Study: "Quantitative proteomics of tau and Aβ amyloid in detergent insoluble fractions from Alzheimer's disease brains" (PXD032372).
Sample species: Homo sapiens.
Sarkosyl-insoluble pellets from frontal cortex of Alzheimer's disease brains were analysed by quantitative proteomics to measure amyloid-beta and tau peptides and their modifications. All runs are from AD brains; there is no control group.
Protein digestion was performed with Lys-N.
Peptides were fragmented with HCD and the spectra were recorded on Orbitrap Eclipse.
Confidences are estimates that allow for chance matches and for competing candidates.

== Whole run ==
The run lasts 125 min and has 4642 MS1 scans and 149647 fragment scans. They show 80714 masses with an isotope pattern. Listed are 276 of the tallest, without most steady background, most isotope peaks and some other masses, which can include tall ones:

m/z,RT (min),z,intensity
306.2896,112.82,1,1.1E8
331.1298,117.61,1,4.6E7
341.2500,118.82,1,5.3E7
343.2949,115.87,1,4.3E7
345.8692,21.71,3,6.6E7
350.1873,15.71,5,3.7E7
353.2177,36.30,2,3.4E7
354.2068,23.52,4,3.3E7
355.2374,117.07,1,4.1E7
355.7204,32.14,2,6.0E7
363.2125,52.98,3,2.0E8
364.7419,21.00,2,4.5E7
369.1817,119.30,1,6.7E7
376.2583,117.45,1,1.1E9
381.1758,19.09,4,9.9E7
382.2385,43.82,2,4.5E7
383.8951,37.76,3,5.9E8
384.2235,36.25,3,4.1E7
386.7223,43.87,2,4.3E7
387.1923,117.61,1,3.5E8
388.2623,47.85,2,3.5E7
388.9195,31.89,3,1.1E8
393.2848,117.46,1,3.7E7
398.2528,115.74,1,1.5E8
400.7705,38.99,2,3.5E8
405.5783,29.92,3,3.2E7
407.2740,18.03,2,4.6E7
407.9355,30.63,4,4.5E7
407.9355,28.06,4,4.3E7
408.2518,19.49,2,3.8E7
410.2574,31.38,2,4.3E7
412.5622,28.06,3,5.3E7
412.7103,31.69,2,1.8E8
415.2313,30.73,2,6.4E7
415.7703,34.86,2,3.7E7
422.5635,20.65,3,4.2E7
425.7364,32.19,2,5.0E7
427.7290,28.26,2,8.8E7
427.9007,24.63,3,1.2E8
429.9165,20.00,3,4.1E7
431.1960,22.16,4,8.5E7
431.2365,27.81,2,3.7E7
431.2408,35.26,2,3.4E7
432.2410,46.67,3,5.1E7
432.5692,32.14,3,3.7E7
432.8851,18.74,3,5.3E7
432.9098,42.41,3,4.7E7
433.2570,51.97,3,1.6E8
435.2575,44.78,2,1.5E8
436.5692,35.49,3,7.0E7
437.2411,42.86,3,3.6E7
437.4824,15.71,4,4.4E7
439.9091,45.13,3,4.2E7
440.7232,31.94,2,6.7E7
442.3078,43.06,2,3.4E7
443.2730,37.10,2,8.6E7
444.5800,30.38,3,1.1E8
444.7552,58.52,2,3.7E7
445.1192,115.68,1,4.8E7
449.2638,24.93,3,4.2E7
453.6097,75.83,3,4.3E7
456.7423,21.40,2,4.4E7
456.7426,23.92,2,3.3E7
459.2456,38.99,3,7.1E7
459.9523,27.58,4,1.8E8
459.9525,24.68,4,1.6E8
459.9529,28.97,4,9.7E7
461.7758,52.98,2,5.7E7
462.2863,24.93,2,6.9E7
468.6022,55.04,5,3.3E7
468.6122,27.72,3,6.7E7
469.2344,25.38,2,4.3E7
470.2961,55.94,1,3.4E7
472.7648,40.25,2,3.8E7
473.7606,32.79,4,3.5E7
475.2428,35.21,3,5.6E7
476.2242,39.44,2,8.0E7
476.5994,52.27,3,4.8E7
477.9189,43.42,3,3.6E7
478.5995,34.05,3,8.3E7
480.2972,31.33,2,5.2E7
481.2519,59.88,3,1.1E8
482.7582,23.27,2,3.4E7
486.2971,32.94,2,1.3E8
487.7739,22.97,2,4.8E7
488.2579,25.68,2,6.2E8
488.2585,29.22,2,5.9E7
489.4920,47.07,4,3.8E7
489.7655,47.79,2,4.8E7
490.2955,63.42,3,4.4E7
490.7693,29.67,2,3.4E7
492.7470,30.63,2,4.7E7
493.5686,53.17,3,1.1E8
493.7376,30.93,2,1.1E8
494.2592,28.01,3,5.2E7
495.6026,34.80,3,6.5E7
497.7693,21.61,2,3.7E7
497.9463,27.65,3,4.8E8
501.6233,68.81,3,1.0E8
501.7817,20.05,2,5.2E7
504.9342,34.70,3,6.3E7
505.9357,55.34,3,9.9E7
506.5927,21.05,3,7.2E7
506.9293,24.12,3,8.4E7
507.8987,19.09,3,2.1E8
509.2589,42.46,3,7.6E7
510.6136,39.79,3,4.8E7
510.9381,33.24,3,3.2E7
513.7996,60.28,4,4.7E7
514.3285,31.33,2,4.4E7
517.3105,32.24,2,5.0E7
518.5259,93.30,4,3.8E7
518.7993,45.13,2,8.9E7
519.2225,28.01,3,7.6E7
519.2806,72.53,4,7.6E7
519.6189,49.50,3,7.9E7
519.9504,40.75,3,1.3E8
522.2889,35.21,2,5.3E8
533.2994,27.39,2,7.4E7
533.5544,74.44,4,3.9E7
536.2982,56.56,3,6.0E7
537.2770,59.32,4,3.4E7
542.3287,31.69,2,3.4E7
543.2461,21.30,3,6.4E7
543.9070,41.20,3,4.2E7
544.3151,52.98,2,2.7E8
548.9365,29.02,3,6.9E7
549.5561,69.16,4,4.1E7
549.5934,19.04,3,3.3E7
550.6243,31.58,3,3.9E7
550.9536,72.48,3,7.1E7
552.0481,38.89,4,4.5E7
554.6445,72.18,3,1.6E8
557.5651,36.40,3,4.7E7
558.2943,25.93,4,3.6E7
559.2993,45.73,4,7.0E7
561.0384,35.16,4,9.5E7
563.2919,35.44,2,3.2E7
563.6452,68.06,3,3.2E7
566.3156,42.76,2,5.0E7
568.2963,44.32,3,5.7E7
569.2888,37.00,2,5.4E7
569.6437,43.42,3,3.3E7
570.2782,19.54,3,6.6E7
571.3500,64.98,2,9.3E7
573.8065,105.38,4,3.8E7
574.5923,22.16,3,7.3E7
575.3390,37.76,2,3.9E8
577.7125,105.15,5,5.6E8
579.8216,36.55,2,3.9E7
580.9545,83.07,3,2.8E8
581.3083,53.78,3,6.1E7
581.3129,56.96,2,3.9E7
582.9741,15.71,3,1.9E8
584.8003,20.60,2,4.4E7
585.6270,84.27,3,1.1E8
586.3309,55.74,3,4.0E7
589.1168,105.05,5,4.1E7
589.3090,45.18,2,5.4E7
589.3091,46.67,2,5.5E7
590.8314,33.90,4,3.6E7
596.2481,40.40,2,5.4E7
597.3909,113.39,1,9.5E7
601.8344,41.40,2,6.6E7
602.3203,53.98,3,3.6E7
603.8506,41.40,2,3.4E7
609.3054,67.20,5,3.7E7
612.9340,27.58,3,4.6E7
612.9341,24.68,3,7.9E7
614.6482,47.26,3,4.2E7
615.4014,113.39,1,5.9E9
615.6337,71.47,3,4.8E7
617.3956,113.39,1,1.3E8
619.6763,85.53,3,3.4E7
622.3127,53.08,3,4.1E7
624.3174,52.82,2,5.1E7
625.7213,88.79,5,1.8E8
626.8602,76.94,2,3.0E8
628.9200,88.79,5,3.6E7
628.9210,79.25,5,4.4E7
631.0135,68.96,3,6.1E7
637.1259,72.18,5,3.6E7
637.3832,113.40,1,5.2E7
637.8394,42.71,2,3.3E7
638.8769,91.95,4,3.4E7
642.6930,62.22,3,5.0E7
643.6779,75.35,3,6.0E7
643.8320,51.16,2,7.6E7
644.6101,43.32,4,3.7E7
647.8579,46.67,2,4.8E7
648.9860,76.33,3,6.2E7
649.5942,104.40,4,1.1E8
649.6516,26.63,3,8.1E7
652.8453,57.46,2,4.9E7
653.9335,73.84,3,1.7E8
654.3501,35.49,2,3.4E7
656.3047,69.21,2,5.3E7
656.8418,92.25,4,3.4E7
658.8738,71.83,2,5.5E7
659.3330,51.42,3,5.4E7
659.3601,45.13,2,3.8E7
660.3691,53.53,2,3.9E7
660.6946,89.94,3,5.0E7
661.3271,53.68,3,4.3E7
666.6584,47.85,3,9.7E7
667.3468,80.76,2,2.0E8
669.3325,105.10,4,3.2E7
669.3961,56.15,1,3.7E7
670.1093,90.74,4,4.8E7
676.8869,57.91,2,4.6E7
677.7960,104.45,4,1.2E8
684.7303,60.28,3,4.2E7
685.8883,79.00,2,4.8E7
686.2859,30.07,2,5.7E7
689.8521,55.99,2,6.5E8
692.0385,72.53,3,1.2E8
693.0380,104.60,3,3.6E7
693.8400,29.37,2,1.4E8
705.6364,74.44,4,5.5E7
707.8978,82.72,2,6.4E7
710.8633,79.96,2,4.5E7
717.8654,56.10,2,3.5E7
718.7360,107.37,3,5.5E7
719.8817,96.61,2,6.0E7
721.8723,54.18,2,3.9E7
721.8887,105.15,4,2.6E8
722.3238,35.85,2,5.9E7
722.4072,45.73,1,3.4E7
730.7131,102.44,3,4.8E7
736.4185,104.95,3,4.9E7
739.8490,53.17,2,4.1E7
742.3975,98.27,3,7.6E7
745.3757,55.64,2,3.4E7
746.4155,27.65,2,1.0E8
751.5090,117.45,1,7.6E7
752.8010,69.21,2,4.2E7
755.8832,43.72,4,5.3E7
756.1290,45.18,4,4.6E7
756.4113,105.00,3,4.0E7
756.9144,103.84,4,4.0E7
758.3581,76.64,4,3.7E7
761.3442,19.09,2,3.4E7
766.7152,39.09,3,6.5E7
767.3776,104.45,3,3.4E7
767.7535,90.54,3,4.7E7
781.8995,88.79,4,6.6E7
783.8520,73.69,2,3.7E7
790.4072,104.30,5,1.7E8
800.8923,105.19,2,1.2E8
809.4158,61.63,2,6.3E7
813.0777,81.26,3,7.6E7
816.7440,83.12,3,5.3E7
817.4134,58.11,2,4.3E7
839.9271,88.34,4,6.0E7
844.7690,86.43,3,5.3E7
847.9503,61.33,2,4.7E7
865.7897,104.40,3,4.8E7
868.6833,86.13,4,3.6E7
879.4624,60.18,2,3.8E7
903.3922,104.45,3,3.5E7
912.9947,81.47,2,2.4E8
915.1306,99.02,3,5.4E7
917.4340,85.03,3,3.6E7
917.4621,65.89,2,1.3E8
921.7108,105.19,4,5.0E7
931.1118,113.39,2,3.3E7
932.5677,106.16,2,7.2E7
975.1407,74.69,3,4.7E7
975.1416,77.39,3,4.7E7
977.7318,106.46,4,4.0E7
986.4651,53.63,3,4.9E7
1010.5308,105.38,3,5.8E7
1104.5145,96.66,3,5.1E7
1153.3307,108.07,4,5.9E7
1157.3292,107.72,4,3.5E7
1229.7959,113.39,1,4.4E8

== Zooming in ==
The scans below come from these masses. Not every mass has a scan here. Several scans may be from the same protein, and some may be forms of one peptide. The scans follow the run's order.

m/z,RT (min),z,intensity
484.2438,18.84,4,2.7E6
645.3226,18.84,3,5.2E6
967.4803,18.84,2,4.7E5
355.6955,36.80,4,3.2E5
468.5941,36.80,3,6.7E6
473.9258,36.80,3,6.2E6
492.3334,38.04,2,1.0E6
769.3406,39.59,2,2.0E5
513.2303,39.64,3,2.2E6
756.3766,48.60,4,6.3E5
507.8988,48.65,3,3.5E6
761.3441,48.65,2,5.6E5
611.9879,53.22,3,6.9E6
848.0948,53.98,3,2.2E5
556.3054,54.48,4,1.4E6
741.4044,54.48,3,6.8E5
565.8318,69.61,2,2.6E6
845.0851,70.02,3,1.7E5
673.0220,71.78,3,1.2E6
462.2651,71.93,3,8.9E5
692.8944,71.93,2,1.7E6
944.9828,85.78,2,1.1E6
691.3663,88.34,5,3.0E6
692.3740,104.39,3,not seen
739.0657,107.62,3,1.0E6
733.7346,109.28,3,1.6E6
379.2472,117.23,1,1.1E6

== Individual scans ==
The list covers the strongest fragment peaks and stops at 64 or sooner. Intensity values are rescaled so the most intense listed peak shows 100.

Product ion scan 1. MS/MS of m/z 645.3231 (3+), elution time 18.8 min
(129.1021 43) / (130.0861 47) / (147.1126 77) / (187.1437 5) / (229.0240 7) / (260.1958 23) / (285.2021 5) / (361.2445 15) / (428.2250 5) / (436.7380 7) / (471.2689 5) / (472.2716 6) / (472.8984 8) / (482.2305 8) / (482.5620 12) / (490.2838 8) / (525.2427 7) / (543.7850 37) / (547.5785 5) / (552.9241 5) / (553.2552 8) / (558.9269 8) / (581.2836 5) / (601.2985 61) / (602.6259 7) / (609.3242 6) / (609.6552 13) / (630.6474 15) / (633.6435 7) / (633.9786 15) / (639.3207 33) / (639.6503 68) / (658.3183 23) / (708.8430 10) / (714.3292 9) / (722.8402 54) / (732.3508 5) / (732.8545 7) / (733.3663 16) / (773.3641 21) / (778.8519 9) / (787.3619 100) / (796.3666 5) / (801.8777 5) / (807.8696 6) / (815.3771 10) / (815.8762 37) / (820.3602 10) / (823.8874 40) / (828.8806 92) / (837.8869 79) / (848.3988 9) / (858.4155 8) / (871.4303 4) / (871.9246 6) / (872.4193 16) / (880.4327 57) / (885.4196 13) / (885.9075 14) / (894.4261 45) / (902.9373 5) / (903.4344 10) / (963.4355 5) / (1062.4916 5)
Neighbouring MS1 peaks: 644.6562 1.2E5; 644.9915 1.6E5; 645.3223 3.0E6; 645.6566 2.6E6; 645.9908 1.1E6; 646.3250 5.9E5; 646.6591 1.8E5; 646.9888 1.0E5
What each peak is: 129.1021 (y(1)-H2O), 130.0861 (y(1)-NH3), 147.1126 (y(1)), 260.1958 (y(2)), 285.2021 (b(2)), 361.2445 (y(3)), 428.2250 (b(8)-NH3(2+)), 436.7380 (b(8)(2+)), 471.2689 (b(4)), 472.2716 (y(4)-H2O), 490.2838 (y(4)), 543.7850 (b(10)(2+)), 601.2985 (b(11)(2+)), 602.6259 (y(16)(3+)), 639.3207 (prec-H2O(3+)), 639.6503 (prec-NH3(3+)), 658.3183 (b(12)(2+)), 714.3292 (b(13)-NH3(2+)), 722.8402 (b(13)(2+)), 732.3508 (y(13)(2+)), 732.8545 (y(13)(2+) M+1), 733.3663 (y(6)), 778.8519 (b(14)-NH3(2+)), 787.3619 (b(14)(2+)), 828.8806 (b(15)-H2O(2+)), 837.8869 (b(15)(2+)), 848.3988 (y(7)), 885.4196 (b(16)-H2O(2+)), 885.9075 (b(16)-NH3(2+)), 894.4261 (b(16)(2+)), 903.4344 (y(16)(2+)), 1062.4916 (y(9))
Candidate sequences: {"KRGETSGRVDDNEETIK": "99%"}

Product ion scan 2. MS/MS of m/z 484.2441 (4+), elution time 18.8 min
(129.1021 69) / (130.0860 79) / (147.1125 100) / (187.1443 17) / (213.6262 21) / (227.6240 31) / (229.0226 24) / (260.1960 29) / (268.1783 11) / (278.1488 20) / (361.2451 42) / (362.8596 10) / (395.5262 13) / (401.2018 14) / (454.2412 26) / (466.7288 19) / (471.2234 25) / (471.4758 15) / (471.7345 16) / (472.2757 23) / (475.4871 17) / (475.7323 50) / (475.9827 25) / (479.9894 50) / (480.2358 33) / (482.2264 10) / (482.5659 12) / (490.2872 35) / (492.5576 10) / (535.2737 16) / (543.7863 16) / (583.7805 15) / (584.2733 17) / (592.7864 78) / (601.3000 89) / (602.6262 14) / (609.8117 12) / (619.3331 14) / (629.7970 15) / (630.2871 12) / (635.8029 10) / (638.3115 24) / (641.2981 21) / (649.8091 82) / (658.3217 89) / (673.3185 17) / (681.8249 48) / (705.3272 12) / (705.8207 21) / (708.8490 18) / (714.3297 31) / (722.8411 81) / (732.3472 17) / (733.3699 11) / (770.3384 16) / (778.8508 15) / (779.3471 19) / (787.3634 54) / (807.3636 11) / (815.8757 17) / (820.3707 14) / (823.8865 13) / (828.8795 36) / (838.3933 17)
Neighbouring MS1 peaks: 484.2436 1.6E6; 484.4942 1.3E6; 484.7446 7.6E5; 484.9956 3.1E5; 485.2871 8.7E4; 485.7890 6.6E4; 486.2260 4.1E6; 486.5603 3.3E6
Same neutral mass as scan 1, in a different charge state and at about the same time. The peaks in common include scan 1's b(14)(2+), y(1), y(2), y(3), y(4), y(6), y(13)(2+) and y(16)(3+).
What each peak is: 129.1021 (y(1)-H2O), 130.0860 (y(1)-NH3), 147.1125 (y(1)), 227.6240 (b(4)-NH3(2+)), 260.1960 (y(2)), 268.1783 (b(2)-NH3), 278.1488 (b(5)-NH3(2+)), 361.2451 (y(3)), 362.8596 (b(10)(3+)), 401.2018 (b(11)(3+)), 454.2412 (b(4)-NH3), 472.2757 (y(4)-H2O), 479.9894 (prec-NH3(4+)), 480.2358 (prec-NH3(4+) M+1), 490.2872 (y(4)), 535.2737 (b(10)-NH3(2+)), 543.7863 (b(10)(2+)), 592.7864 (b(11)-NH3(2+)), 601.3000 (b(11)(2+)), 602.6262 (y(16)(3+)), 619.3331 (y(5)), 629.7970 (y(11)-NH3(2+)), 638.3115 (y(11)(2+)), 649.8091 (b(12)-NH3(2+)), 658.3217 (b(12)(2+)), 673.3185 (y(12)-NH3(2+)), 681.8249 (y(12)(2+)), 714.3297 (b(13)-NH3(2+)), 722.8411 (b(13)(2+)), 732.3472 (y(13)(2+)), 733.3699 (y(6)), 778.8508 (b(14)-NH3(2+)), 779.3471 (b(14)-NH3(2+) M+1), 787.3634 (b(14)(2+)), 828.8795 (b(15)-H2O(2+))
Candidate sequences: {"KRGETSGRVDDNEETIK": "99%"}

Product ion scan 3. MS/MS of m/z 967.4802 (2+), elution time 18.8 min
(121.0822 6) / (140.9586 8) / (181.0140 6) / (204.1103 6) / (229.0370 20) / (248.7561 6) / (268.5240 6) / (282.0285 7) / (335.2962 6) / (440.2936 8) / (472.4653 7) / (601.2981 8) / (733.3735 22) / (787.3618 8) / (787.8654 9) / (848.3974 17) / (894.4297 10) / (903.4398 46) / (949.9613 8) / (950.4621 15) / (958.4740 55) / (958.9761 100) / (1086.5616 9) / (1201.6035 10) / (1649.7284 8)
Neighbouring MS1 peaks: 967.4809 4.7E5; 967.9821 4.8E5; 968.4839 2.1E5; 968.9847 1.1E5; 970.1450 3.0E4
The same neutral mass as scan 2, in a different charge state and at about the same time. Shared peaks include that scan's b(11)(2+), b(14)(2+) and y(6).
What each peak is: 601.2981 (b(11)(2+)), 733.3735 (y(6)), 787.3618 (b(14)(2+)), 787.8654 (y(14)-H2O(2+)), 848.3974 (y(7)), 894.4297 (b(16)(2+)), 903.4398 (y(16)(2+)), 958.4740 (prec-H2O(2+)), 958.9761 (prec-NH3(2+)), 1086.5616 (b(10)), 1201.6035 (b(11))
Candidate sequences: {"KRGETSGRVDDNEETIK": "90%"}

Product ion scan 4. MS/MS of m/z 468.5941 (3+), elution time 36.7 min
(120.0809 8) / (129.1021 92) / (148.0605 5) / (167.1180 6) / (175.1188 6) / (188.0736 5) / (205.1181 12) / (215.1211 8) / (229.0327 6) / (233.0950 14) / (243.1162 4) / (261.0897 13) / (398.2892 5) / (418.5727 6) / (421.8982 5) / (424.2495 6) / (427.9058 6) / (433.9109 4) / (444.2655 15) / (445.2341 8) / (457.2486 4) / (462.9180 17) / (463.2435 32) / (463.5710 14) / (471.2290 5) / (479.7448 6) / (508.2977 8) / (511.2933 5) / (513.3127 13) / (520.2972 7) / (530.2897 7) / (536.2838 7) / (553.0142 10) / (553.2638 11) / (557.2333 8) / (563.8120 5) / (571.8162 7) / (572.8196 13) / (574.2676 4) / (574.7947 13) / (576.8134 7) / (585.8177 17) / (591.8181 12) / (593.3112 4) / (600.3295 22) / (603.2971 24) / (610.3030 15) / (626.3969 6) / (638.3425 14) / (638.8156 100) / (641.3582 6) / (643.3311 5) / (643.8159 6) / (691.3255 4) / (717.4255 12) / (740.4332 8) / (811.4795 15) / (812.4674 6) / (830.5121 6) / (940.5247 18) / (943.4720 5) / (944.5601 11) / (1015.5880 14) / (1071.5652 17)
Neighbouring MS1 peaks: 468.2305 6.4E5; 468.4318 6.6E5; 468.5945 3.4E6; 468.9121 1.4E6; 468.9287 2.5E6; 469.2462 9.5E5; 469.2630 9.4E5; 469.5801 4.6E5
What each peak is: 205.1181 (y(2)), 243.1162 (b(2)-NH3), 398.2892 (int(RIK)), 462.9180 (prec-NH3(3+)), 471.2290 (b(8)-NH3(2+)), 479.7448 (b(8)(2+)), 508.2977 (y(9)(2+)), 513.3127 (int(DRIK)), 536.2838 (b(9)(2+)), 557.2333 (b(5)-NH3), 563.8120 (y(10)-H2O(2+)), 572.8196 (y(10)(2+)), 574.2676 (b(5)), 591.8181 (b(10)-NH3(2+)), 600.3295 (b(10)(2+)), 638.3425 (y(11)(2+)), 641.3582 (b(11)-NH3(2+)), 717.4255 (y(6)), 830.5121 (y(7)), 944.5601 (y(8)), 1015.5880 (y(9)), 1071.5652 (b(9))
Candidate sequences: {"KMEANIDRIKVS": "99%"}

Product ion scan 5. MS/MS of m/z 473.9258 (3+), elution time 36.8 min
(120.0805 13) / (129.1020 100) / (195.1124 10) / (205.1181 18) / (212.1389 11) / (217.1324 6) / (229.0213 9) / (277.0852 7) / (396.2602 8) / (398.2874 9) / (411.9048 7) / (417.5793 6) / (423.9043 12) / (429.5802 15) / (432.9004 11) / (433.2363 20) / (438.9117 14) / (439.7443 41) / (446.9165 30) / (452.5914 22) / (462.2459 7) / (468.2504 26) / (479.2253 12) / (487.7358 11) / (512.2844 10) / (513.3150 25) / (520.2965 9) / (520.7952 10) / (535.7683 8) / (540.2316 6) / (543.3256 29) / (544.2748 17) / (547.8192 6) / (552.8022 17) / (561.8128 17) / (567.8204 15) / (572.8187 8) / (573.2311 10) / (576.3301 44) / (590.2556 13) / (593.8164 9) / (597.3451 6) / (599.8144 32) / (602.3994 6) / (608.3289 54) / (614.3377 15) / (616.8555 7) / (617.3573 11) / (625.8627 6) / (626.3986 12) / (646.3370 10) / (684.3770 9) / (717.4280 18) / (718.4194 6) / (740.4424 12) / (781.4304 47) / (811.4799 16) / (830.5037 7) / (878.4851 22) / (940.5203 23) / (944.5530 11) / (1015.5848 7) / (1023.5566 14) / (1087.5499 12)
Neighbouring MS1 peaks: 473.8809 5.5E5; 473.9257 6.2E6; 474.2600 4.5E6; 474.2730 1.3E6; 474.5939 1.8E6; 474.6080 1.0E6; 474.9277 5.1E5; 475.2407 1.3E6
Compared with scan 4, the neutral mass is about 16.00 Da heavier. The peaks in common include that scan's y(2), y(6), y(7), y(8), y(9) and y(10)(2+). Moved by the same mass, divided by the ion's charge: scan 4's b(5) to 590.2556, b(8)(2+) to 487.7358, b(9) to 1087.5499, b(9)(2+) to 544.2748, b(10)(2+) to 608.3289.
What each peak is: 205.1181 (y(2)), 212.1389 (b(2)-CH4SO), 398.2874 (int(RIK)), 452.5914 (prec-CH4SO(3+)), 468.2504 (prec-NH3(3+)), 479.2253 (b(8)-NH3(2+)), 487.7358 (b(8)(2+)), 513.3150 (int(DRIK)), 535.7683 (b(9)-NH3(2+)), 544.2748 (b(9)(2+)), 572.8187 (y(10)(2+)), 573.2311 (b(5)-NH3), 590.2556 (b(5)), 599.8144 (b(10)-NH3(2+)), 602.3994 (y(5)), 608.3289 (b(10)(2+)), 614.3377 (y(11)-CH4SO(2+)), 646.3370 (y(11)(2+)), 717.4280 (y(6)), 830.5037 (y(7)), 944.5530 (y(8)), 1015.5848 (y(9)), 1023.5566 (b(9)-CH4SO), 1087.5499 (b(9))
Candidate sequences: {"KM(ox)EANIDRIKVS": "99%"}
Likely co-fragmented peptide: KAVPFPPSHRLTA, charge 3, m/z 474.27; its peaks: 396.2602 (b(4)), 543.3256 (b(5)), 597.3451 (y(5)), 684.3770 (y(6)), 781.4304 (y(7)), 878.4851 (y(8))

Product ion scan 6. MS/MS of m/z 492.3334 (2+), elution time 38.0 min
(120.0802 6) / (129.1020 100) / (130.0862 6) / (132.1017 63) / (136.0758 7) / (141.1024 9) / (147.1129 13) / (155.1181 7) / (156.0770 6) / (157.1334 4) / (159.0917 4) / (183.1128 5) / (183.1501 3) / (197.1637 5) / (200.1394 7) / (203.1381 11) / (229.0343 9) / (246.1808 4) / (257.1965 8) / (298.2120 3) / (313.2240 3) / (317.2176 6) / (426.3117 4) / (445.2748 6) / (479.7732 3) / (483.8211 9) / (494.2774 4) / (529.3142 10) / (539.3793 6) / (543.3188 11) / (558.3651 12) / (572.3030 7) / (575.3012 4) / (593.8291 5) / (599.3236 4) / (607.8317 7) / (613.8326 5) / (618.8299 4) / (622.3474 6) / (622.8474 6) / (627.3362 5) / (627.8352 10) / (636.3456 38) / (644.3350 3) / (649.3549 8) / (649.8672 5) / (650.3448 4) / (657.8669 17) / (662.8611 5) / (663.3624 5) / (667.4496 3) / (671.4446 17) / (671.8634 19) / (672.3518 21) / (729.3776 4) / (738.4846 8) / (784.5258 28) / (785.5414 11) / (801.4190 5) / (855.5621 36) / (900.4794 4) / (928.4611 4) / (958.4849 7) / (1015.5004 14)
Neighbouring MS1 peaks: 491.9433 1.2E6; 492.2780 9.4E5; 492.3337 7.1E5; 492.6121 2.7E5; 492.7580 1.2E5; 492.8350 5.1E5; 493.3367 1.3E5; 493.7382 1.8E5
What each peak is: 129.1020 (y(1)-H2O), 130.0862 (y(1)-NH3), 147.1129 (y(1)), 183.1128 (b(2)-NH3), 200.1394 (b(2)), 246.1808 (y(2)), 298.2120 (int(ALL)), 313.2240 (b(3)), 317.2176 (y(3)), 426.3117 (b(4)), 445.2748 (y(4)), 483.8211 (prec-NH3(2+)), 558.3651 (y(5)), 667.4496 (b(6)), 671.4446 (y(6)), 738.4846 (b(7)), 784.5258 (y(7)), 855.5621 (y(8))
Candidate sequences: {"KALLIQAVK": "99%"}

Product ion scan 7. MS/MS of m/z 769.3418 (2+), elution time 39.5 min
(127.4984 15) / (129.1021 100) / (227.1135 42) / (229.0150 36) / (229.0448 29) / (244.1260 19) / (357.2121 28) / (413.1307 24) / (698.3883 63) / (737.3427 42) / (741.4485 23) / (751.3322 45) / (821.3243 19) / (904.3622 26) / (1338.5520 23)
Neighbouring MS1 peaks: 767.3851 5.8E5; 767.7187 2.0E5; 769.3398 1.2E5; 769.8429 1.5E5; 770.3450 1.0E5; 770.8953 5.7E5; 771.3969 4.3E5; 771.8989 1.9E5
What each peak is: 227.1135 (y(2)), 737.3427 (prec-CH4SO(2+)), 821.3243 (y(7)), 904.3622 (y(8)-CH4SO), 1338.5520 (y(12))
Candidate sequences: {"KAAADLM(ox)AYC(cam)EAHA": "60%"}

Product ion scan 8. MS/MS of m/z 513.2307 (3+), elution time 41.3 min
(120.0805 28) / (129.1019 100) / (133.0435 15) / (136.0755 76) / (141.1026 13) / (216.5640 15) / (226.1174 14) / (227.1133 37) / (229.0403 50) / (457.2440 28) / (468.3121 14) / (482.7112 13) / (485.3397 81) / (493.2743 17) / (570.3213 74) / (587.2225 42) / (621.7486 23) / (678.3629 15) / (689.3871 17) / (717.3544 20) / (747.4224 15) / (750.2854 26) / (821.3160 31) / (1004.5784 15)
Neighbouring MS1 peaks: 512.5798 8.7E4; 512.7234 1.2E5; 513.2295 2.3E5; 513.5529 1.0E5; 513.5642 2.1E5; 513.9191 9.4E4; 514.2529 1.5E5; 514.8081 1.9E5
What each peak is: 133.0435 (imm(C(cam))), 136.0755 (imm(Y)), 227.1133 (y(2)), 457.2440 (b(5)), 570.3213 (b(6)), 587.2225 (y(5)), 717.3544 (b(7)), 750.2854 (y(6)), 821.3160 (y(7))
Candidate sequences: {"KAAADLM(ox)AYC(cam)EAHA": "90%"}

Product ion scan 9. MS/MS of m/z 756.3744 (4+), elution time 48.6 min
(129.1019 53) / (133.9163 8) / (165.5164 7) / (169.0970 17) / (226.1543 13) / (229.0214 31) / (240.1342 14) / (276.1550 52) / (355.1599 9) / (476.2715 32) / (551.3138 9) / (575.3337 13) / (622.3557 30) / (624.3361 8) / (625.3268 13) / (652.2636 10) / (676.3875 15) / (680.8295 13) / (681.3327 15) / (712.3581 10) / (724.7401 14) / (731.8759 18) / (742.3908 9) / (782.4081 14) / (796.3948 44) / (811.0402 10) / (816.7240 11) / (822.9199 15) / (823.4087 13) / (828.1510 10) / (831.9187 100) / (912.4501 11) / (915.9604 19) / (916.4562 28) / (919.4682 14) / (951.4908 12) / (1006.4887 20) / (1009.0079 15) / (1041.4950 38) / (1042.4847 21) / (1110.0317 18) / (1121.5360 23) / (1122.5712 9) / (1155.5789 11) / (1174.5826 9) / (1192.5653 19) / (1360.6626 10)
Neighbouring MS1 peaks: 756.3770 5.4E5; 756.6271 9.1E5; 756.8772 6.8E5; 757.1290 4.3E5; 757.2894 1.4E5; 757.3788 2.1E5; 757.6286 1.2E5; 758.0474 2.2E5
What each peak is: no ion series assigned
Candidate sequences: not identified

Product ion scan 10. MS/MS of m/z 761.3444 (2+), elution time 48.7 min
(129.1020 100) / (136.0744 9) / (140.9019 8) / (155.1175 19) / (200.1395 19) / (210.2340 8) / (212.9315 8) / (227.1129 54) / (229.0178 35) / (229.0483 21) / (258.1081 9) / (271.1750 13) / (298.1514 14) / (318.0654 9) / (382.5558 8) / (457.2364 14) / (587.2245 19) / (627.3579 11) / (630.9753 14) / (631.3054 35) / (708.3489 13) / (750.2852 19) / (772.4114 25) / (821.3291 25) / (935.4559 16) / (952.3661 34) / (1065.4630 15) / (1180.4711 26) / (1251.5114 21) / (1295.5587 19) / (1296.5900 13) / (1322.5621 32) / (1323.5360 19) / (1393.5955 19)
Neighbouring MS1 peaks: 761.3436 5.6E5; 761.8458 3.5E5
Against scan 8, the neutral mass is about 16.00 Da lighter. Shared peaks include scan 8's b(5), y(2), y(5), y(6) and y(7).
What each peak is: 136.0744 (imm(Y)), 200.1395 (b(2)), 227.1129 (y(2)), 258.1081 (int(AAD)), 271.1750 (b(3)), 298.1514 (y(3)), 457.2364 (b(5)), 587.2245 (y(5)), 750.2852 (y(6)), 772.4114 (b(8)), 821.3291 (y(7)), 935.4559 (b(9)), 952.3661 (y(8)), 1065.4630 (y(9)), 1180.4711 (y(10)), 1251.5114 (y(11)), 1295.5587 (b(12)), 1322.5621 (y(12)), 1393.5955 (y(13))
Candidate sequences: {"KAAADLMAYC(cam)EAHA": "99%"}

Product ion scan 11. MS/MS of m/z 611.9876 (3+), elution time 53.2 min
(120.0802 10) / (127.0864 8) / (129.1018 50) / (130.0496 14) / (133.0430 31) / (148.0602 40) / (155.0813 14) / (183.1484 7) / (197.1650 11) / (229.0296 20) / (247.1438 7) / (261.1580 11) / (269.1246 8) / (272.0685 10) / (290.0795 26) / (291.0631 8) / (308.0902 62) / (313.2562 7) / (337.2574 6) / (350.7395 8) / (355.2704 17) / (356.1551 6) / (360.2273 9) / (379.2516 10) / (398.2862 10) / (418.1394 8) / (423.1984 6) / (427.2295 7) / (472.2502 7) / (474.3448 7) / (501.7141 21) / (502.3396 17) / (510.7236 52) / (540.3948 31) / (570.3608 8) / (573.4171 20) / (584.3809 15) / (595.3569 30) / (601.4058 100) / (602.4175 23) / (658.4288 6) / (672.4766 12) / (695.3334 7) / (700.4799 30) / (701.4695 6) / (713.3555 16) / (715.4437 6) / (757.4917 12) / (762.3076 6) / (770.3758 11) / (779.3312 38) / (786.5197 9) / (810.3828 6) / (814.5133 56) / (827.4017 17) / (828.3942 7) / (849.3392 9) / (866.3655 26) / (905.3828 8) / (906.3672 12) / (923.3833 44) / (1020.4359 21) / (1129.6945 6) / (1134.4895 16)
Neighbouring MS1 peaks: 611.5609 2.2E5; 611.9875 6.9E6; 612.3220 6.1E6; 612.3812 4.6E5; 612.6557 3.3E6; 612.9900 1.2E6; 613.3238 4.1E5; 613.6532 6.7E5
What each peak is: 120.0802 (imm(F)), 127.0864 (int(GP-CO)), 130.0496 (y(1)-H2O), 133.0430 (imm(C(cam))), 148.0602 (y(1)), 155.0813 (int(GP)), 247.1438 (int(FV)), 261.1580 (int(IF)), 269.1246 (int(GGPG)), 290.0795 (y(2)-H2O), 308.0902 (y(2)), 337.2574 (b(3)-H2O), 350.7395 (b(6)(2+)), 355.2704 (b(3)), 360.2273 (int(IFV)), 379.2516 (b(7)(2+)), 418.1394 (y(3)-H2O), 427.2295 (int(PGSGK)), 474.3448 (a(4)), 501.7141 (y(10)-H2O(2+)), 502.3396 (b(4)), 510.7236 (y(10)(2+)), 584.3809 (b(5)-NH3), 601.4058 (b(5)), 672.4766 (a(6)), 700.4799 (b(6)), 757.4917 (b(7)), 762.3076 (y(7)-NH3), 779.3312 (y(7)), 786.5197 (a(8)), 814.5133 (b(8)), 849.3392 (y(8)-NH3), 866.3655 (y(8)), 905.3828 (y(9)-H2O), 906.3672 (y(9)-NH3), 923.3833 (y(9)), 1020.4359 (y(10)), 1134.4895 (y(12))
Candidate sequences: {"KIIFVVGGPGSGKGTQC(cam)E": "99%"}

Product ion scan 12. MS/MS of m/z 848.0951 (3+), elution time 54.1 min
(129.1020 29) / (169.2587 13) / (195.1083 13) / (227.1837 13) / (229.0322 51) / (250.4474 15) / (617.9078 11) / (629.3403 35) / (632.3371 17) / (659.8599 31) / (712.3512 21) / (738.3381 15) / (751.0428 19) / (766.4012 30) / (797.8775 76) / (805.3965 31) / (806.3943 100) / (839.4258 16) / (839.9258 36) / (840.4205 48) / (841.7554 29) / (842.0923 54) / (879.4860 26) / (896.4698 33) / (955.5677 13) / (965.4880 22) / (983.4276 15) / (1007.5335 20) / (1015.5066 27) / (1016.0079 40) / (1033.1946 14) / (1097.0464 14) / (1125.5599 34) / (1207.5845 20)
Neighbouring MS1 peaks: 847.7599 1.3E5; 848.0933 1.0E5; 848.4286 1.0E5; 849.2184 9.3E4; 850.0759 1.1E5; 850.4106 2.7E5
What each peak is: 659.8599 (y(13)(2+)), 839.9258 (y(17)(2+)), 840.4205 (y(17)(2+) M+1), 841.7554 (prec-H2O(3+)), 842.0923 (prec-NH3(3+)), 896.4698 (y(18)(2+)), 1015.5066 (y(20)(2+)), 1016.0079 (y(20)(2+) M+1), 1097.0464 (y(21)(2+)), 1125.5599 (y(22)(2+))
Candidate sequences: {"KYGYTHLSTGDLLRSEVSSGSARG with an M+1 precursor": "90%"}

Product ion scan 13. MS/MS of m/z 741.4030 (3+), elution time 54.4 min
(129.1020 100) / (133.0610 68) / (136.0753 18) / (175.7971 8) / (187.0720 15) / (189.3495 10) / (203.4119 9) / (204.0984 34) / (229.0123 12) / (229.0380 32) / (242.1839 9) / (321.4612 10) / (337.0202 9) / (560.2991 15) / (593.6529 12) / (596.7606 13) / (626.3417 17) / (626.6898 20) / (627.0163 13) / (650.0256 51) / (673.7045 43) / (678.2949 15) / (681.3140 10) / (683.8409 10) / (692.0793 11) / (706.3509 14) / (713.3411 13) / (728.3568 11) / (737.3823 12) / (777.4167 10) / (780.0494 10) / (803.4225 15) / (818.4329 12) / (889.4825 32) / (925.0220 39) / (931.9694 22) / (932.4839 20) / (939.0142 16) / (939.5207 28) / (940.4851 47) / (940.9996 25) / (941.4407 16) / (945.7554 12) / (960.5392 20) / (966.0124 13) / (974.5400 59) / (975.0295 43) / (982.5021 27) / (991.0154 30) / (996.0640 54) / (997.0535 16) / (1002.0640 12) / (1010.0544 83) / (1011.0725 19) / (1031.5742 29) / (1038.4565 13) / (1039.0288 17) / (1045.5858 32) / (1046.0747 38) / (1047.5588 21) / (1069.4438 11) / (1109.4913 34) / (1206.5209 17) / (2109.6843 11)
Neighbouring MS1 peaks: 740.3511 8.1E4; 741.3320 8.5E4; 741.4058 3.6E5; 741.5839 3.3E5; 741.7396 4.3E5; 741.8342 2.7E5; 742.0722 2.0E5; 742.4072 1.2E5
What each peak is: 133.0610 (y(1)), 187.0720 (y(2)-NH3), 204.0984 (y(2)), 242.1839 (b(2)), 889.4825 (b(16)(2+)), 931.9694 (y(18)-NH3(2+)), 939.0142 (b(17)(2+)), 939.5207 (b(17)(2+) M+1), 940.4851 (y(18)(2+)), 966.0124 (b(18)-NH3(2+)), 974.5400 (b(18)(2+)), 982.5021 (y(19)-NH3(2+)), 991.0154 (y(19)(2+)), 1010.0544 (b(19)(2+)), 1039.0288 (y(20)-NH3(2+)), 1045.5858 (b(20)(2+)), 1047.5588 (y(20)(2+))
Candidate sequences: {"KLTPQGQRDLDRIAGQVAAAN": "90%"}

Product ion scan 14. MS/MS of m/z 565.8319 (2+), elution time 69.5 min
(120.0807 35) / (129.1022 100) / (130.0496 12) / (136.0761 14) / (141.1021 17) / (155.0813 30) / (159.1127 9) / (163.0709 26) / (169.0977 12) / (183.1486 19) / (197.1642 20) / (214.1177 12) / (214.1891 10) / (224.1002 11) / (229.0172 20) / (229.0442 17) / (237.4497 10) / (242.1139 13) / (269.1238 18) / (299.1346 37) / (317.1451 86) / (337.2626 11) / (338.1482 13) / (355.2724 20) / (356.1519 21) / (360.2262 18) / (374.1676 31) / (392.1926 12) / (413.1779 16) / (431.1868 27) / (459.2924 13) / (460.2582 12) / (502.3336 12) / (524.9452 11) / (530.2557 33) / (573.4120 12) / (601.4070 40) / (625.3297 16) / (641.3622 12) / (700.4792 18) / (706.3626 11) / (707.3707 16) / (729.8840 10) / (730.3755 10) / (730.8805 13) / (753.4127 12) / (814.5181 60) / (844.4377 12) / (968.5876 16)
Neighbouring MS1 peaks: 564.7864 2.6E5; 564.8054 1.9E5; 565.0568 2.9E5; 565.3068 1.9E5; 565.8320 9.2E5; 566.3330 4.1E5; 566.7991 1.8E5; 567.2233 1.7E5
Relative to scan 11, the neutral mass is about 703.29 Da lighter. Shared peaks include scan 11's b(3), b(4), b(5), b(6) and b(8). Moved by the same mass: scan 11's y(8) to 163.0709 (y(2) here), y(10) to 317.1451 (y(4) here), y(12) to 431.1868 (y(6) here).
What each peak is: 120.0807 (imm(F)), 155.0813 (int(GP)), 163.0709 (y(2)), 214.1177 (int(VGG)), 214.1891 (a(2)), 242.1139 (int(PGS)), 269.1238 (int(GGPG)), 299.1346 (y(4)-H2O), 317.1451 (y(4)), 337.2626 (b(3)-H2O), 355.2724 (b(3)), 356.1519 (y(5)-H2O), 360.2262 (int(IFV)), 374.1676 (y(5)), 413.1779 (y(6)-H2O), 431.1868 (y(6)), 459.2924 (int(IFVV)), 502.3336 (b(4)), 530.2557 (y(7)), 573.4120 (a(5)), 601.4070 (b(5)), 700.4792 (b(6)), 814.5181 (b(8)), 968.5876 (b(10))
Candidate sequences: {"KIIFVVGGPGSG": "99%"}

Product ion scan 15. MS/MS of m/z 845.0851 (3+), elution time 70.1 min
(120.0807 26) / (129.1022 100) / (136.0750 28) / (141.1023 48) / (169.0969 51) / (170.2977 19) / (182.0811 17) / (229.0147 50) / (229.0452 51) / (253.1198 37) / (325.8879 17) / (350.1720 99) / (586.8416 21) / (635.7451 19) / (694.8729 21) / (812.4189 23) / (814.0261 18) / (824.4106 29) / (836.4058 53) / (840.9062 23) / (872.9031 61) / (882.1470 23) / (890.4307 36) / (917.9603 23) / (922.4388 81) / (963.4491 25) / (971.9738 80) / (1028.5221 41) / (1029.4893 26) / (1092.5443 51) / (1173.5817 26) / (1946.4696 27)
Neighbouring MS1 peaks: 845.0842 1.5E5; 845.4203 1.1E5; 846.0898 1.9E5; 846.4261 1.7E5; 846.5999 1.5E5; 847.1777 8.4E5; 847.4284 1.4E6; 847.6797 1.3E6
What each peak is: 120.0807 (imm(F)), 136.0750 (imm(Y)), 141.1023 (b(3)-H2O(2+)), 169.0969 (int(PA)), 182.0811 (y(1)), 253.1198 (y(2)), 350.1720 (y(3)), 872.9031 (b(16)(2+)), 922.4388 (b(17)(2+)), 971.9738 (b(18)(2+)), 1028.5221 (b(19)(2+)), 1092.5443 (b(20)(2+))
Candidate sequences: {"KAVSPENM(ox)VTFSENHGVVIQPAY": "90%"}

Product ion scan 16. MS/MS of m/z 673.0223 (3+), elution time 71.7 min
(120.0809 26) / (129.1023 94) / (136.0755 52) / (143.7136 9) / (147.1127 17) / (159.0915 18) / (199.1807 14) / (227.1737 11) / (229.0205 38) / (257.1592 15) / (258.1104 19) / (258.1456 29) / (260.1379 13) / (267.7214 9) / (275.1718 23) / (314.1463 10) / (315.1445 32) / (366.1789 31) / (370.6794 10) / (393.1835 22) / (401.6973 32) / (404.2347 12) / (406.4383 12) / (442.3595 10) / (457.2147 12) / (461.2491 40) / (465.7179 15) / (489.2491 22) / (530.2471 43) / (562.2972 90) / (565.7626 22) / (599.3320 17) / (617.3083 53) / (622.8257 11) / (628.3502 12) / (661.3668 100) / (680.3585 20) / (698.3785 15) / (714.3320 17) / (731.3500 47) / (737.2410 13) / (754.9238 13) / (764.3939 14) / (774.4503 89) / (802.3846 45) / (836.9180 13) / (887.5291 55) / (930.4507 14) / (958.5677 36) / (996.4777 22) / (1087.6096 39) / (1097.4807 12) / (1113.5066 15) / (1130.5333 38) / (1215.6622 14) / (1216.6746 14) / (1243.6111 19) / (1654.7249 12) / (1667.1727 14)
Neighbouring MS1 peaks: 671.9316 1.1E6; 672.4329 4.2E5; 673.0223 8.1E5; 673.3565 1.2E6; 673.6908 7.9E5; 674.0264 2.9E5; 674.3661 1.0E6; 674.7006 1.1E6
What each peak is: 129.1023 (y(1)-H2O), 147.1127 (y(1)), 159.0915 (imm(W)), 199.1807 (int(LI-CO)), 227.1737 (int(LI)), 257.1592 (y(2)-H2O), 258.1104 (int(QE)), 258.1456 (y(2)-NH3), 275.1718 (y(2)), 314.1463 (int(QNA)), 315.1445 (int(WQ)), 366.1789 (b(6)(2+)), 393.1835 (b(7)-NH3(2+)), 401.6973 (b(7)(2+)), 457.2147 (b(8)-NH3(2+)), 461.2491 (y(3)), 489.2491 (b(4)), 530.2471 (b(9)(2+)), 562.2972 (y(4)), 565.7626 (b(10)(2+)), 599.3320 (y(10)-H2O(2+)), 617.3083 (b(5)), 661.3668 (y(5)), 714.3320 (b(6)-NH3), 731.3500 (b(6)), 774.4503 (y(6)), 802.3846 (b(7)), 887.5291 (y(7)), 930.4507 (b(8)), 958.5677 (y(8)), 1087.6096 (y(9)), 1113.5066 (b(10)-NH3), 1130.5333 (b(10)), 1215.6622 (y(10)), 1216.6746 (y(10) M+1), 1243.6111 (b(11))
Candidate sequences: {"KC(cam)SLQNAQEALIVTWQK": "99%"}

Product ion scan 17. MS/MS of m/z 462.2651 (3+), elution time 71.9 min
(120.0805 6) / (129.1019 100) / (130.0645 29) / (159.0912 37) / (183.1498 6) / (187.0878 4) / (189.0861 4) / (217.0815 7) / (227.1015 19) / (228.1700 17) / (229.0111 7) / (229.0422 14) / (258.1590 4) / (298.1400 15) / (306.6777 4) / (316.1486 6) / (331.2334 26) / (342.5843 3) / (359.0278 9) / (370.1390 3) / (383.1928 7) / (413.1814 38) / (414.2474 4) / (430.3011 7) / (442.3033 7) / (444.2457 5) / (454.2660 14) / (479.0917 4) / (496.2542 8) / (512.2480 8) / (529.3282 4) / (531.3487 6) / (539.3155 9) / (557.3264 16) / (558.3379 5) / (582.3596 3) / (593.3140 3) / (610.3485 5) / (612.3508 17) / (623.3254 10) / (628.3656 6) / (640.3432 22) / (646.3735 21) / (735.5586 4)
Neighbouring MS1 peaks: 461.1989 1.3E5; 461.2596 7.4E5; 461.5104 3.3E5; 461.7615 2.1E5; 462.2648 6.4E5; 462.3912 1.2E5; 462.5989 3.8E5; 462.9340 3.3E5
What each peak is: 159.0912 (imm(W)), 228.1700 (b(2)), 298.1400 (int(VDT-H2O)), 316.1486 (int(VDT)), 331.2334 (y(3)), 413.1814 (int(PEW)), 430.3011 (y(4)), 442.3033 (int(TVKL)), 444.2457 (int(DTVK)), 454.2660 (b(4)), 512.2480 (int(VPEW)), 531.3487 (y(5)), 612.3508 (a(5)), 628.3656 (y(6)-H2O), 640.3432 (b(5)), 646.3735 (y(6))
Candidate sequences: {"KVPEWVDTVKLA": "99%"}

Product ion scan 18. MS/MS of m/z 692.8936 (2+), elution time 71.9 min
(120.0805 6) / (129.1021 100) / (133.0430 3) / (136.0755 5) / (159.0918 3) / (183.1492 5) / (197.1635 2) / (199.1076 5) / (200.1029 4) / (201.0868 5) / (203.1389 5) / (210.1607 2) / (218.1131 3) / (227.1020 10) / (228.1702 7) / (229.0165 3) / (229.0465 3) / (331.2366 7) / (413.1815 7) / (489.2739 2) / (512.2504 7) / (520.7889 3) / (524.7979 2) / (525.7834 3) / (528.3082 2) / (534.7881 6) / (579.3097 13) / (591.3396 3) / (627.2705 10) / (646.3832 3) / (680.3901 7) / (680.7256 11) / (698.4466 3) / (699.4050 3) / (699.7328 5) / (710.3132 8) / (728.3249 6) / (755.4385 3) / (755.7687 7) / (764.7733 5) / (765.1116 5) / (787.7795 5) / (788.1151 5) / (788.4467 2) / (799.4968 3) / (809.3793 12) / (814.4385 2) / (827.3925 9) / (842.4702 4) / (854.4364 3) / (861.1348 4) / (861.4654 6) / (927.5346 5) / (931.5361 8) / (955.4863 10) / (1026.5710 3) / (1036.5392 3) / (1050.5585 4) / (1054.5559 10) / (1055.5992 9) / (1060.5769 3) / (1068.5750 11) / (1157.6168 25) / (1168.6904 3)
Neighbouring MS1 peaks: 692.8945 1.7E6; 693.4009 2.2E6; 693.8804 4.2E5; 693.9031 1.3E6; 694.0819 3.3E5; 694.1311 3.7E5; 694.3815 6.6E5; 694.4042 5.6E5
Same neutral mass as scan 17, in a different charge state and at about the same time. Recurring here: that scan's b(2), y(3) and y(6).
What each peak is: 159.0918 (imm(W)), 203.1389 (y(2)), 210.1607 (b(2)-H2O), 228.1702 (b(2)), 331.2366 (y(3)), 413.1815 (int(PEW)), 512.2504 (int(VPEW)), 579.3097 (y(10)(2+)), 646.3832 (y(6)), 728.3249 (int(PEWVDT)), 854.4364 (b(7)), 931.5361 (y(8)), 955.4863 (b(8)), 1036.5392 (b(9)-H2O), 1054.5559 (b(9)), 1060.5769 (y(9)), 1157.6168 (y(10))
Candidate sequences: {"KVPEWVDTVKLA": "99%"}

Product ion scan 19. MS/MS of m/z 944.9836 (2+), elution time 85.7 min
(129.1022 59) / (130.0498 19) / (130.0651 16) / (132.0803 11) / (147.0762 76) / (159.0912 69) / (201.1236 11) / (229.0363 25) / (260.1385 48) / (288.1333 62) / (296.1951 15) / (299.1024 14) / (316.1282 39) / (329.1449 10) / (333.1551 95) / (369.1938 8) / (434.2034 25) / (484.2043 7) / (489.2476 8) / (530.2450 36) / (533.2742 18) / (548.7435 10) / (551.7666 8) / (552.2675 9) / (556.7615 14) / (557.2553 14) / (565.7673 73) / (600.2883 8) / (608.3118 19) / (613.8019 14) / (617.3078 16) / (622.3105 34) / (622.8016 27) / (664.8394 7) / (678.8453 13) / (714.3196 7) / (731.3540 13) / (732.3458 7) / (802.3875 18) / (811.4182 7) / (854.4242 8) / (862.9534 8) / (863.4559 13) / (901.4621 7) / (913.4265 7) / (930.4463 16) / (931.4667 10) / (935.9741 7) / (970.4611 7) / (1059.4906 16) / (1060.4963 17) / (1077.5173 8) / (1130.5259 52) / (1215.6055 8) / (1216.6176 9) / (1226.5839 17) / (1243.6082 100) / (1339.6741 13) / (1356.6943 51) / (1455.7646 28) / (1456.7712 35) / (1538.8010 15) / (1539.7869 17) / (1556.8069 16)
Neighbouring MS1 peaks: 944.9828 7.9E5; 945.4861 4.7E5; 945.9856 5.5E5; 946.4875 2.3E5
Relative to scan 16, this peptide measures about 128.09 Da lighter. The peaks in common include scan 16's b(5), b(6), b(7), b(8), b(9)(2+), b(10), b(10)(2+) and b(11). Shifted by that mass: that scan's y(2) to 147.0762 (y(1) here), y(3) to 333.1551 (y(2) here), y(4) to 434.2034 (y(3) here), y(5) to 533.2742 (y(4) here).
What each peak is: 130.0498 (y(1)-NH3), 147.0762 (y(1)), 159.0912 (imm(W)), 201.1236 (int(SL)), 260.1385 (int(TW-CO)), 288.1333 (int(TW)), 316.1282 (y(2)-NH3), 329.1449 (int(AQE)), 333.1551 (y(2)), 434.2034 (y(3)), 489.2476 (b(4)), 530.2450 (b(9)(2+)), 533.2742 (y(4)), 556.7615 (b(10)-H2O(2+)), 557.2553 (b(10)-NH3(2+)), 565.7673 (b(10)(2+)), 613.8019 (b(11)-NH3(2+)), 617.3078 (b(5)), 622.3105 (b(11)(2+)), 678.8453 (b(12)(2+)), 714.3196 (b(6)-NH3), 731.3540 (b(6)), 802.3875 (b(7)), 913.4265 (b(8)-NH3), 930.4463 (b(8)), 935.9741 (prec-H2O(2+)), 1059.4906 (b(9)), 1060.4963 (b(9) M+1), 1130.5259 (b(10)), 1226.5839 (b(11)-NH3), 1243.6082 (b(11)), 1339.6741 (b(12)-NH3), 1356.6943 (b(12)), 1455.7646 (b(13)), 1456.7712 (b(13) M+1), 1538.8010 (b(14)-H2O), 1539.7869 (b(14)-NH3), 1556.8069 (b(14))
Candidate sequences: {"KC(cam)SLQNAQEALIVTWQ": "99%"}

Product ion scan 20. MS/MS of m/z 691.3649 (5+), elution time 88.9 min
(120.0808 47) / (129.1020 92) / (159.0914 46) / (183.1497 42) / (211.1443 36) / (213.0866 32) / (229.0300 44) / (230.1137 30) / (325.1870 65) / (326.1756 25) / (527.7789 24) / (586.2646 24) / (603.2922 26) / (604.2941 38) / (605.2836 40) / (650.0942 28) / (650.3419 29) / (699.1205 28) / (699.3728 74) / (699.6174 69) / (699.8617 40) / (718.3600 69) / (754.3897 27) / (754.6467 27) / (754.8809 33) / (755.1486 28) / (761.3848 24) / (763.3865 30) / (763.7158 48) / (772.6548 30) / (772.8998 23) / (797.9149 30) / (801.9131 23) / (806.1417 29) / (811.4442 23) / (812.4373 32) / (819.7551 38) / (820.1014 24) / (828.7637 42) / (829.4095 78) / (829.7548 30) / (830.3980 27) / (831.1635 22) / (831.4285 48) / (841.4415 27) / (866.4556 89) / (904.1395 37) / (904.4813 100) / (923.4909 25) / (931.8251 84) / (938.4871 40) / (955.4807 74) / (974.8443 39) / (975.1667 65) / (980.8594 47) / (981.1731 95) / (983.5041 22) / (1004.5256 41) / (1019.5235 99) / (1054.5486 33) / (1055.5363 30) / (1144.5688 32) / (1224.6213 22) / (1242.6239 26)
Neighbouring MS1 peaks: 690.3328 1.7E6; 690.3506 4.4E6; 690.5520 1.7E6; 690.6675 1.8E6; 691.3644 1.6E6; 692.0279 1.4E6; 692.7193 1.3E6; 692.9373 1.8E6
What each peak is: no ion series assigned
Candidate sequences: unknown

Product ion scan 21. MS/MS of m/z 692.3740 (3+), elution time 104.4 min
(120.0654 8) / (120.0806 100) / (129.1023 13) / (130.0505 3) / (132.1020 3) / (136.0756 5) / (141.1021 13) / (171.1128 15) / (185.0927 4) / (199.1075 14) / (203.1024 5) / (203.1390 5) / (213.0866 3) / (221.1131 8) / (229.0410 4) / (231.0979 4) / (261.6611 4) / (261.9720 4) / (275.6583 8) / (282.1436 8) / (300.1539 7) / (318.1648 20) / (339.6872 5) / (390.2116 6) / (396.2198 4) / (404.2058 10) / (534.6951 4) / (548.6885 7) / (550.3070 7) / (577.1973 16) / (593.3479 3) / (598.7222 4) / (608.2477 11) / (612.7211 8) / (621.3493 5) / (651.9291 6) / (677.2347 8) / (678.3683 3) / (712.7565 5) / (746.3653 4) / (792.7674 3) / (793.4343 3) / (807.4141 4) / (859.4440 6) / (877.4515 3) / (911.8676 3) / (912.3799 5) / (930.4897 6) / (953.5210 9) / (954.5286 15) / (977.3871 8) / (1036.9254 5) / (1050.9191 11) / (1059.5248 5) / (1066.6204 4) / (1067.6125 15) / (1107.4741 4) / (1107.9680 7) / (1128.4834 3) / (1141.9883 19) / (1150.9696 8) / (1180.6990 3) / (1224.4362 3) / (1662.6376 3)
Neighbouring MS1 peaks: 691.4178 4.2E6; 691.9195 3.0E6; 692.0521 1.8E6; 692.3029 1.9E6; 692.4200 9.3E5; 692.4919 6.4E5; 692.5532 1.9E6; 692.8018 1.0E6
What each peak is: 120.0806 (imm(F)), 132.1020 (y(1)), 203.1390 (y(2)), 282.1436 (int(LEG-H2O)), 300.1539 (int(LEG)), 678.3683 (y(6))
Candidate sequences: {"KGSRLEGPSGPAFLAFAWAL": "60%"}

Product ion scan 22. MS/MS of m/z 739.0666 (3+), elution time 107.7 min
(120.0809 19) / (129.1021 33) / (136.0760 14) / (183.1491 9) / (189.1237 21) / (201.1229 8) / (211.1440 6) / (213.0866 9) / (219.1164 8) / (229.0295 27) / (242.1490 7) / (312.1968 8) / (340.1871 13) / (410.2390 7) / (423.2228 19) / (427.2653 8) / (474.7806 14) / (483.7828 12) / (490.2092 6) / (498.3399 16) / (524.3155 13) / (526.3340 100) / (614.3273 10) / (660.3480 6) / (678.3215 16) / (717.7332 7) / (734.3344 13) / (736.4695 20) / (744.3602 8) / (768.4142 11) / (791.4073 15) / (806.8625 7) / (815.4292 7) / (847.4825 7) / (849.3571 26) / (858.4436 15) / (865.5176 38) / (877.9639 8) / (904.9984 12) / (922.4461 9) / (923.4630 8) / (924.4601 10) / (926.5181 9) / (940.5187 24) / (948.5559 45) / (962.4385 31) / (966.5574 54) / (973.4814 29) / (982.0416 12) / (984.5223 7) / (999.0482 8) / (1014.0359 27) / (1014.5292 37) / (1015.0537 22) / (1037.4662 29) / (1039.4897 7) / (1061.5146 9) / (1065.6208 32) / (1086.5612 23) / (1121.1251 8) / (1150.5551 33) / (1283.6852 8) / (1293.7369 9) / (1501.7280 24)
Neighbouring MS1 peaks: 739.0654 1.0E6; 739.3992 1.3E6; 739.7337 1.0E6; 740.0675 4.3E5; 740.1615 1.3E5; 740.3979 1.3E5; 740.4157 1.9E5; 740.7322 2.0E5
What each peak is: 183.1491 (int(PL-CO)), 189.1237 (y(2)), 201.1229 (int(TV)), 211.1440 (int(PL)), 242.1490 (int(QL)), 312.1968 (b(6)(2+)), 340.1871 (int(PLE)), 410.2390 (b(4)-NH3), 427.2653 (b(4)), 474.7806 (b(9)-H2O(2+)), 483.7828 (b(9)(2+)), 490.2092 (int(RDAM(ox))), 498.3399 (a(5)), 524.3155 (b(10)-H2O(2+)), 526.3340 (b(5)), 614.3273 (y(6)-CH4SO), 678.3215 (y(6)), 717.7332 (prec-CH4SO(3+)), 736.4695 (b(7)), 791.4073 (y(7)), 847.4825 (b(15)(2+)), 858.4436 (y(8)-CH4SO), 865.5176 (b(8)), 904.9984 (b(16)(2+)), 922.4461 (y(8)), 940.5187 (b(17)(2+)), 948.5559 (b(9)-H2O), 966.5574 (b(9)), 973.4814 (y(9)-CH4SO), 1014.0359 (b(18)(2+)), 1014.5292 (b(18)(2+) M+1), 1037.4662 (y(9)), 1065.6208 (b(10)), 1086.5612 (y(10)-CH4SO), 1150.5551 (y(10)), 1293.7369 (b(12))
Candidate sequences: {"KGQLVPLETVLDMLRDAM(ox)VA": "99%"}

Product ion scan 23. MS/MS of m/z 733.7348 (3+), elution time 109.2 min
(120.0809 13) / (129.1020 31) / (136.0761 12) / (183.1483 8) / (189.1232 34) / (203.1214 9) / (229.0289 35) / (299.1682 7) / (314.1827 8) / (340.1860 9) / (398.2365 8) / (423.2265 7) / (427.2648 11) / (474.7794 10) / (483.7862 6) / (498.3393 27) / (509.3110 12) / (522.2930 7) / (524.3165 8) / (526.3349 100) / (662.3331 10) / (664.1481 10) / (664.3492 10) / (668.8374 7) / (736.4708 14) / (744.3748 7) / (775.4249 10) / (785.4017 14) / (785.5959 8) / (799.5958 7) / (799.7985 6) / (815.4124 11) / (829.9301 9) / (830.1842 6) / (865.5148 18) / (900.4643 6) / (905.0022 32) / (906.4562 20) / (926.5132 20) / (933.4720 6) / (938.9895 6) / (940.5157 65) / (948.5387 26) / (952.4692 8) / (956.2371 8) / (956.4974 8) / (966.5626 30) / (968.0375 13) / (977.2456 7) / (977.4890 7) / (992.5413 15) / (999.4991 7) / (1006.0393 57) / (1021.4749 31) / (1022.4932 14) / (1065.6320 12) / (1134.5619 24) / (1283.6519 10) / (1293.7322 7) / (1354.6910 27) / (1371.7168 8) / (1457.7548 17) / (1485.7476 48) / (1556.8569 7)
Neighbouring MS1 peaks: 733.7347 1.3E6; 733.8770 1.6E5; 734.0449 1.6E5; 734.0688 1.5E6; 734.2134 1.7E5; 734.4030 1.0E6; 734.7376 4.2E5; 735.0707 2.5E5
Compared with scan 22, the neutral mass is about 16.00 Da lighter. Recurring here: that scan's b(8), b(9), b(9)(2+), b(10), b(12), b(16)(2+), b(17)(2+) and y(2). Shifted by that mass, divided by the ion's charge: scan 22's b(18)(2+) to 1006.0393, y(6) to 662.3331, y(8) to 906.4562, y(9) to 1021.4749, y(10) to 1134.5619.
What each peak is: 189.1232 (y(2)), 314.1827 (b(3)), 340.1860 (int(PLE)), 427.2648 (b(4)), 474.7794 (b(9)-H2O(2+)), 483.7862 (b(9)(2+)), 498.3393 (a(5)), 509.3110 (b(5)-NH3), 524.3165 (b(10)-H2O(2+)), 526.3349 (b(5)), 662.3331 (y(6)), 736.4708 (b(7)), 865.5148 (b(8)), 905.0022 (b(16)(2+)), 906.4562 (y(8)), 940.5157 (b(17)(2+)), 966.5626 (b(9)), 1006.0393 (b(18)(2+)), 1021.4749 (y(9)), 1065.6320 (b(10)), 1134.5619 (y(10)), 1293.7322 (b(12))
Candidate sequences: {"KGQLVPLETVLDMLRDAMVA": "99%"}

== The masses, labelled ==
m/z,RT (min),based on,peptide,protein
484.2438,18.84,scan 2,KRGETSGRVDDNEETIK,AK1
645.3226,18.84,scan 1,KRGETSGRVDDNEETIK,AK1
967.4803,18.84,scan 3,KRGETSGRVDDNEETIK,AK1
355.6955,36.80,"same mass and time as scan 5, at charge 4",KM(ox)EANIDRIKVS,GNG2
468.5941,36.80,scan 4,KMEANIDRIKVS,GNG2
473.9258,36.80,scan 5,KM(ox)EANIDRIKVS,GNG2
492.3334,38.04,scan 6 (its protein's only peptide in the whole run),KALLIQAVK,TPRG1L (rests on one peptide)
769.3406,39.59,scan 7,KAAADLM(ox)AYC(cam)EAHA (uncertain),"GNG2, if the peptide is right"
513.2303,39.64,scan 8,KAAADLM(ox)AYC(cam)EAHA,GNG2
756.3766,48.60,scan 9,no label,-
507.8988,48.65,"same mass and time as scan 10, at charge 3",KAAADLMAYC(cam)EAHA,GNG2
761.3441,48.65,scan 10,KAAADLMAYC(cam)EAHA,GNG2
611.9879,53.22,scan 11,KIIFVVGGPGSGKGTQC(cam)E,AK1
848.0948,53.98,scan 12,KYGYTHLSTGDLLRSEVSSGSARG with an M+1 precursor,AK1
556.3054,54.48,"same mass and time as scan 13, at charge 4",KLTPQGQRDLDRIAGQVAAAN,RPS19
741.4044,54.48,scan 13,KLTPQGQRDLDRIAGQVAAAN,RPS19
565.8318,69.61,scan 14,KIIFVVGGPGSG,AK1
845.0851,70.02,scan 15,KAVSPENM(ox)VTFSENHGVVIQPAY,CD200
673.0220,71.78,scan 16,KC(cam)SLQNAQEALIVTWQK,CD200
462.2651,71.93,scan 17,KVPEWVDTVKLA,RPS19
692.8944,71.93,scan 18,KVPEWVDTVKLA,RPS19
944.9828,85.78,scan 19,KC(cam)SLQNAQEALIVTWQ,CD200
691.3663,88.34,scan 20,no label,-
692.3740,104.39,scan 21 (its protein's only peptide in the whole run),KGSRLEGPSGPAFLAFAWAL (uncertain),"CCT8L2, if the peptide is right (rests on one peptide)"
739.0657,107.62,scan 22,KGQLVPLETVLDMLRDAM(ox)VA,AK1
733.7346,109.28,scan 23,KGQLVPLETVLDMLRDAMVA,AK1
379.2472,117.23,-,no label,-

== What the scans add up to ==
- Scans 1, 2, 3, 11, 12, 14, 22 and 23: 5 peptides of Adenylate kinase isoenzyme 1 (AK1, P00568). These scans cover residues 9-26, 31-54, 63-82 and 131-147 of its 194 residues.
- Scans 4, 5, 8 and 10: 2 peptides of Guanine nucleotide-binding protein G(I)/G(S)/G(O) subunit gamma-2 (GNG2, P59768). These scans cover residues 20-45 of its 71 residues. Scan 7 may belong here too.
- Scans 13, 17 and 18: 2 peptides of Small ribosomal subunit protein eS19 (RPS19, P39019). These scans cover residues 29-40 and 122-142 of its 145 residues.
- Scans 15, 16 and 19: 3 peptides of OX-2 membrane glycoprotein (CD200, P41217). These scans cover residues 50-66 and 68-90 of its 278 residues.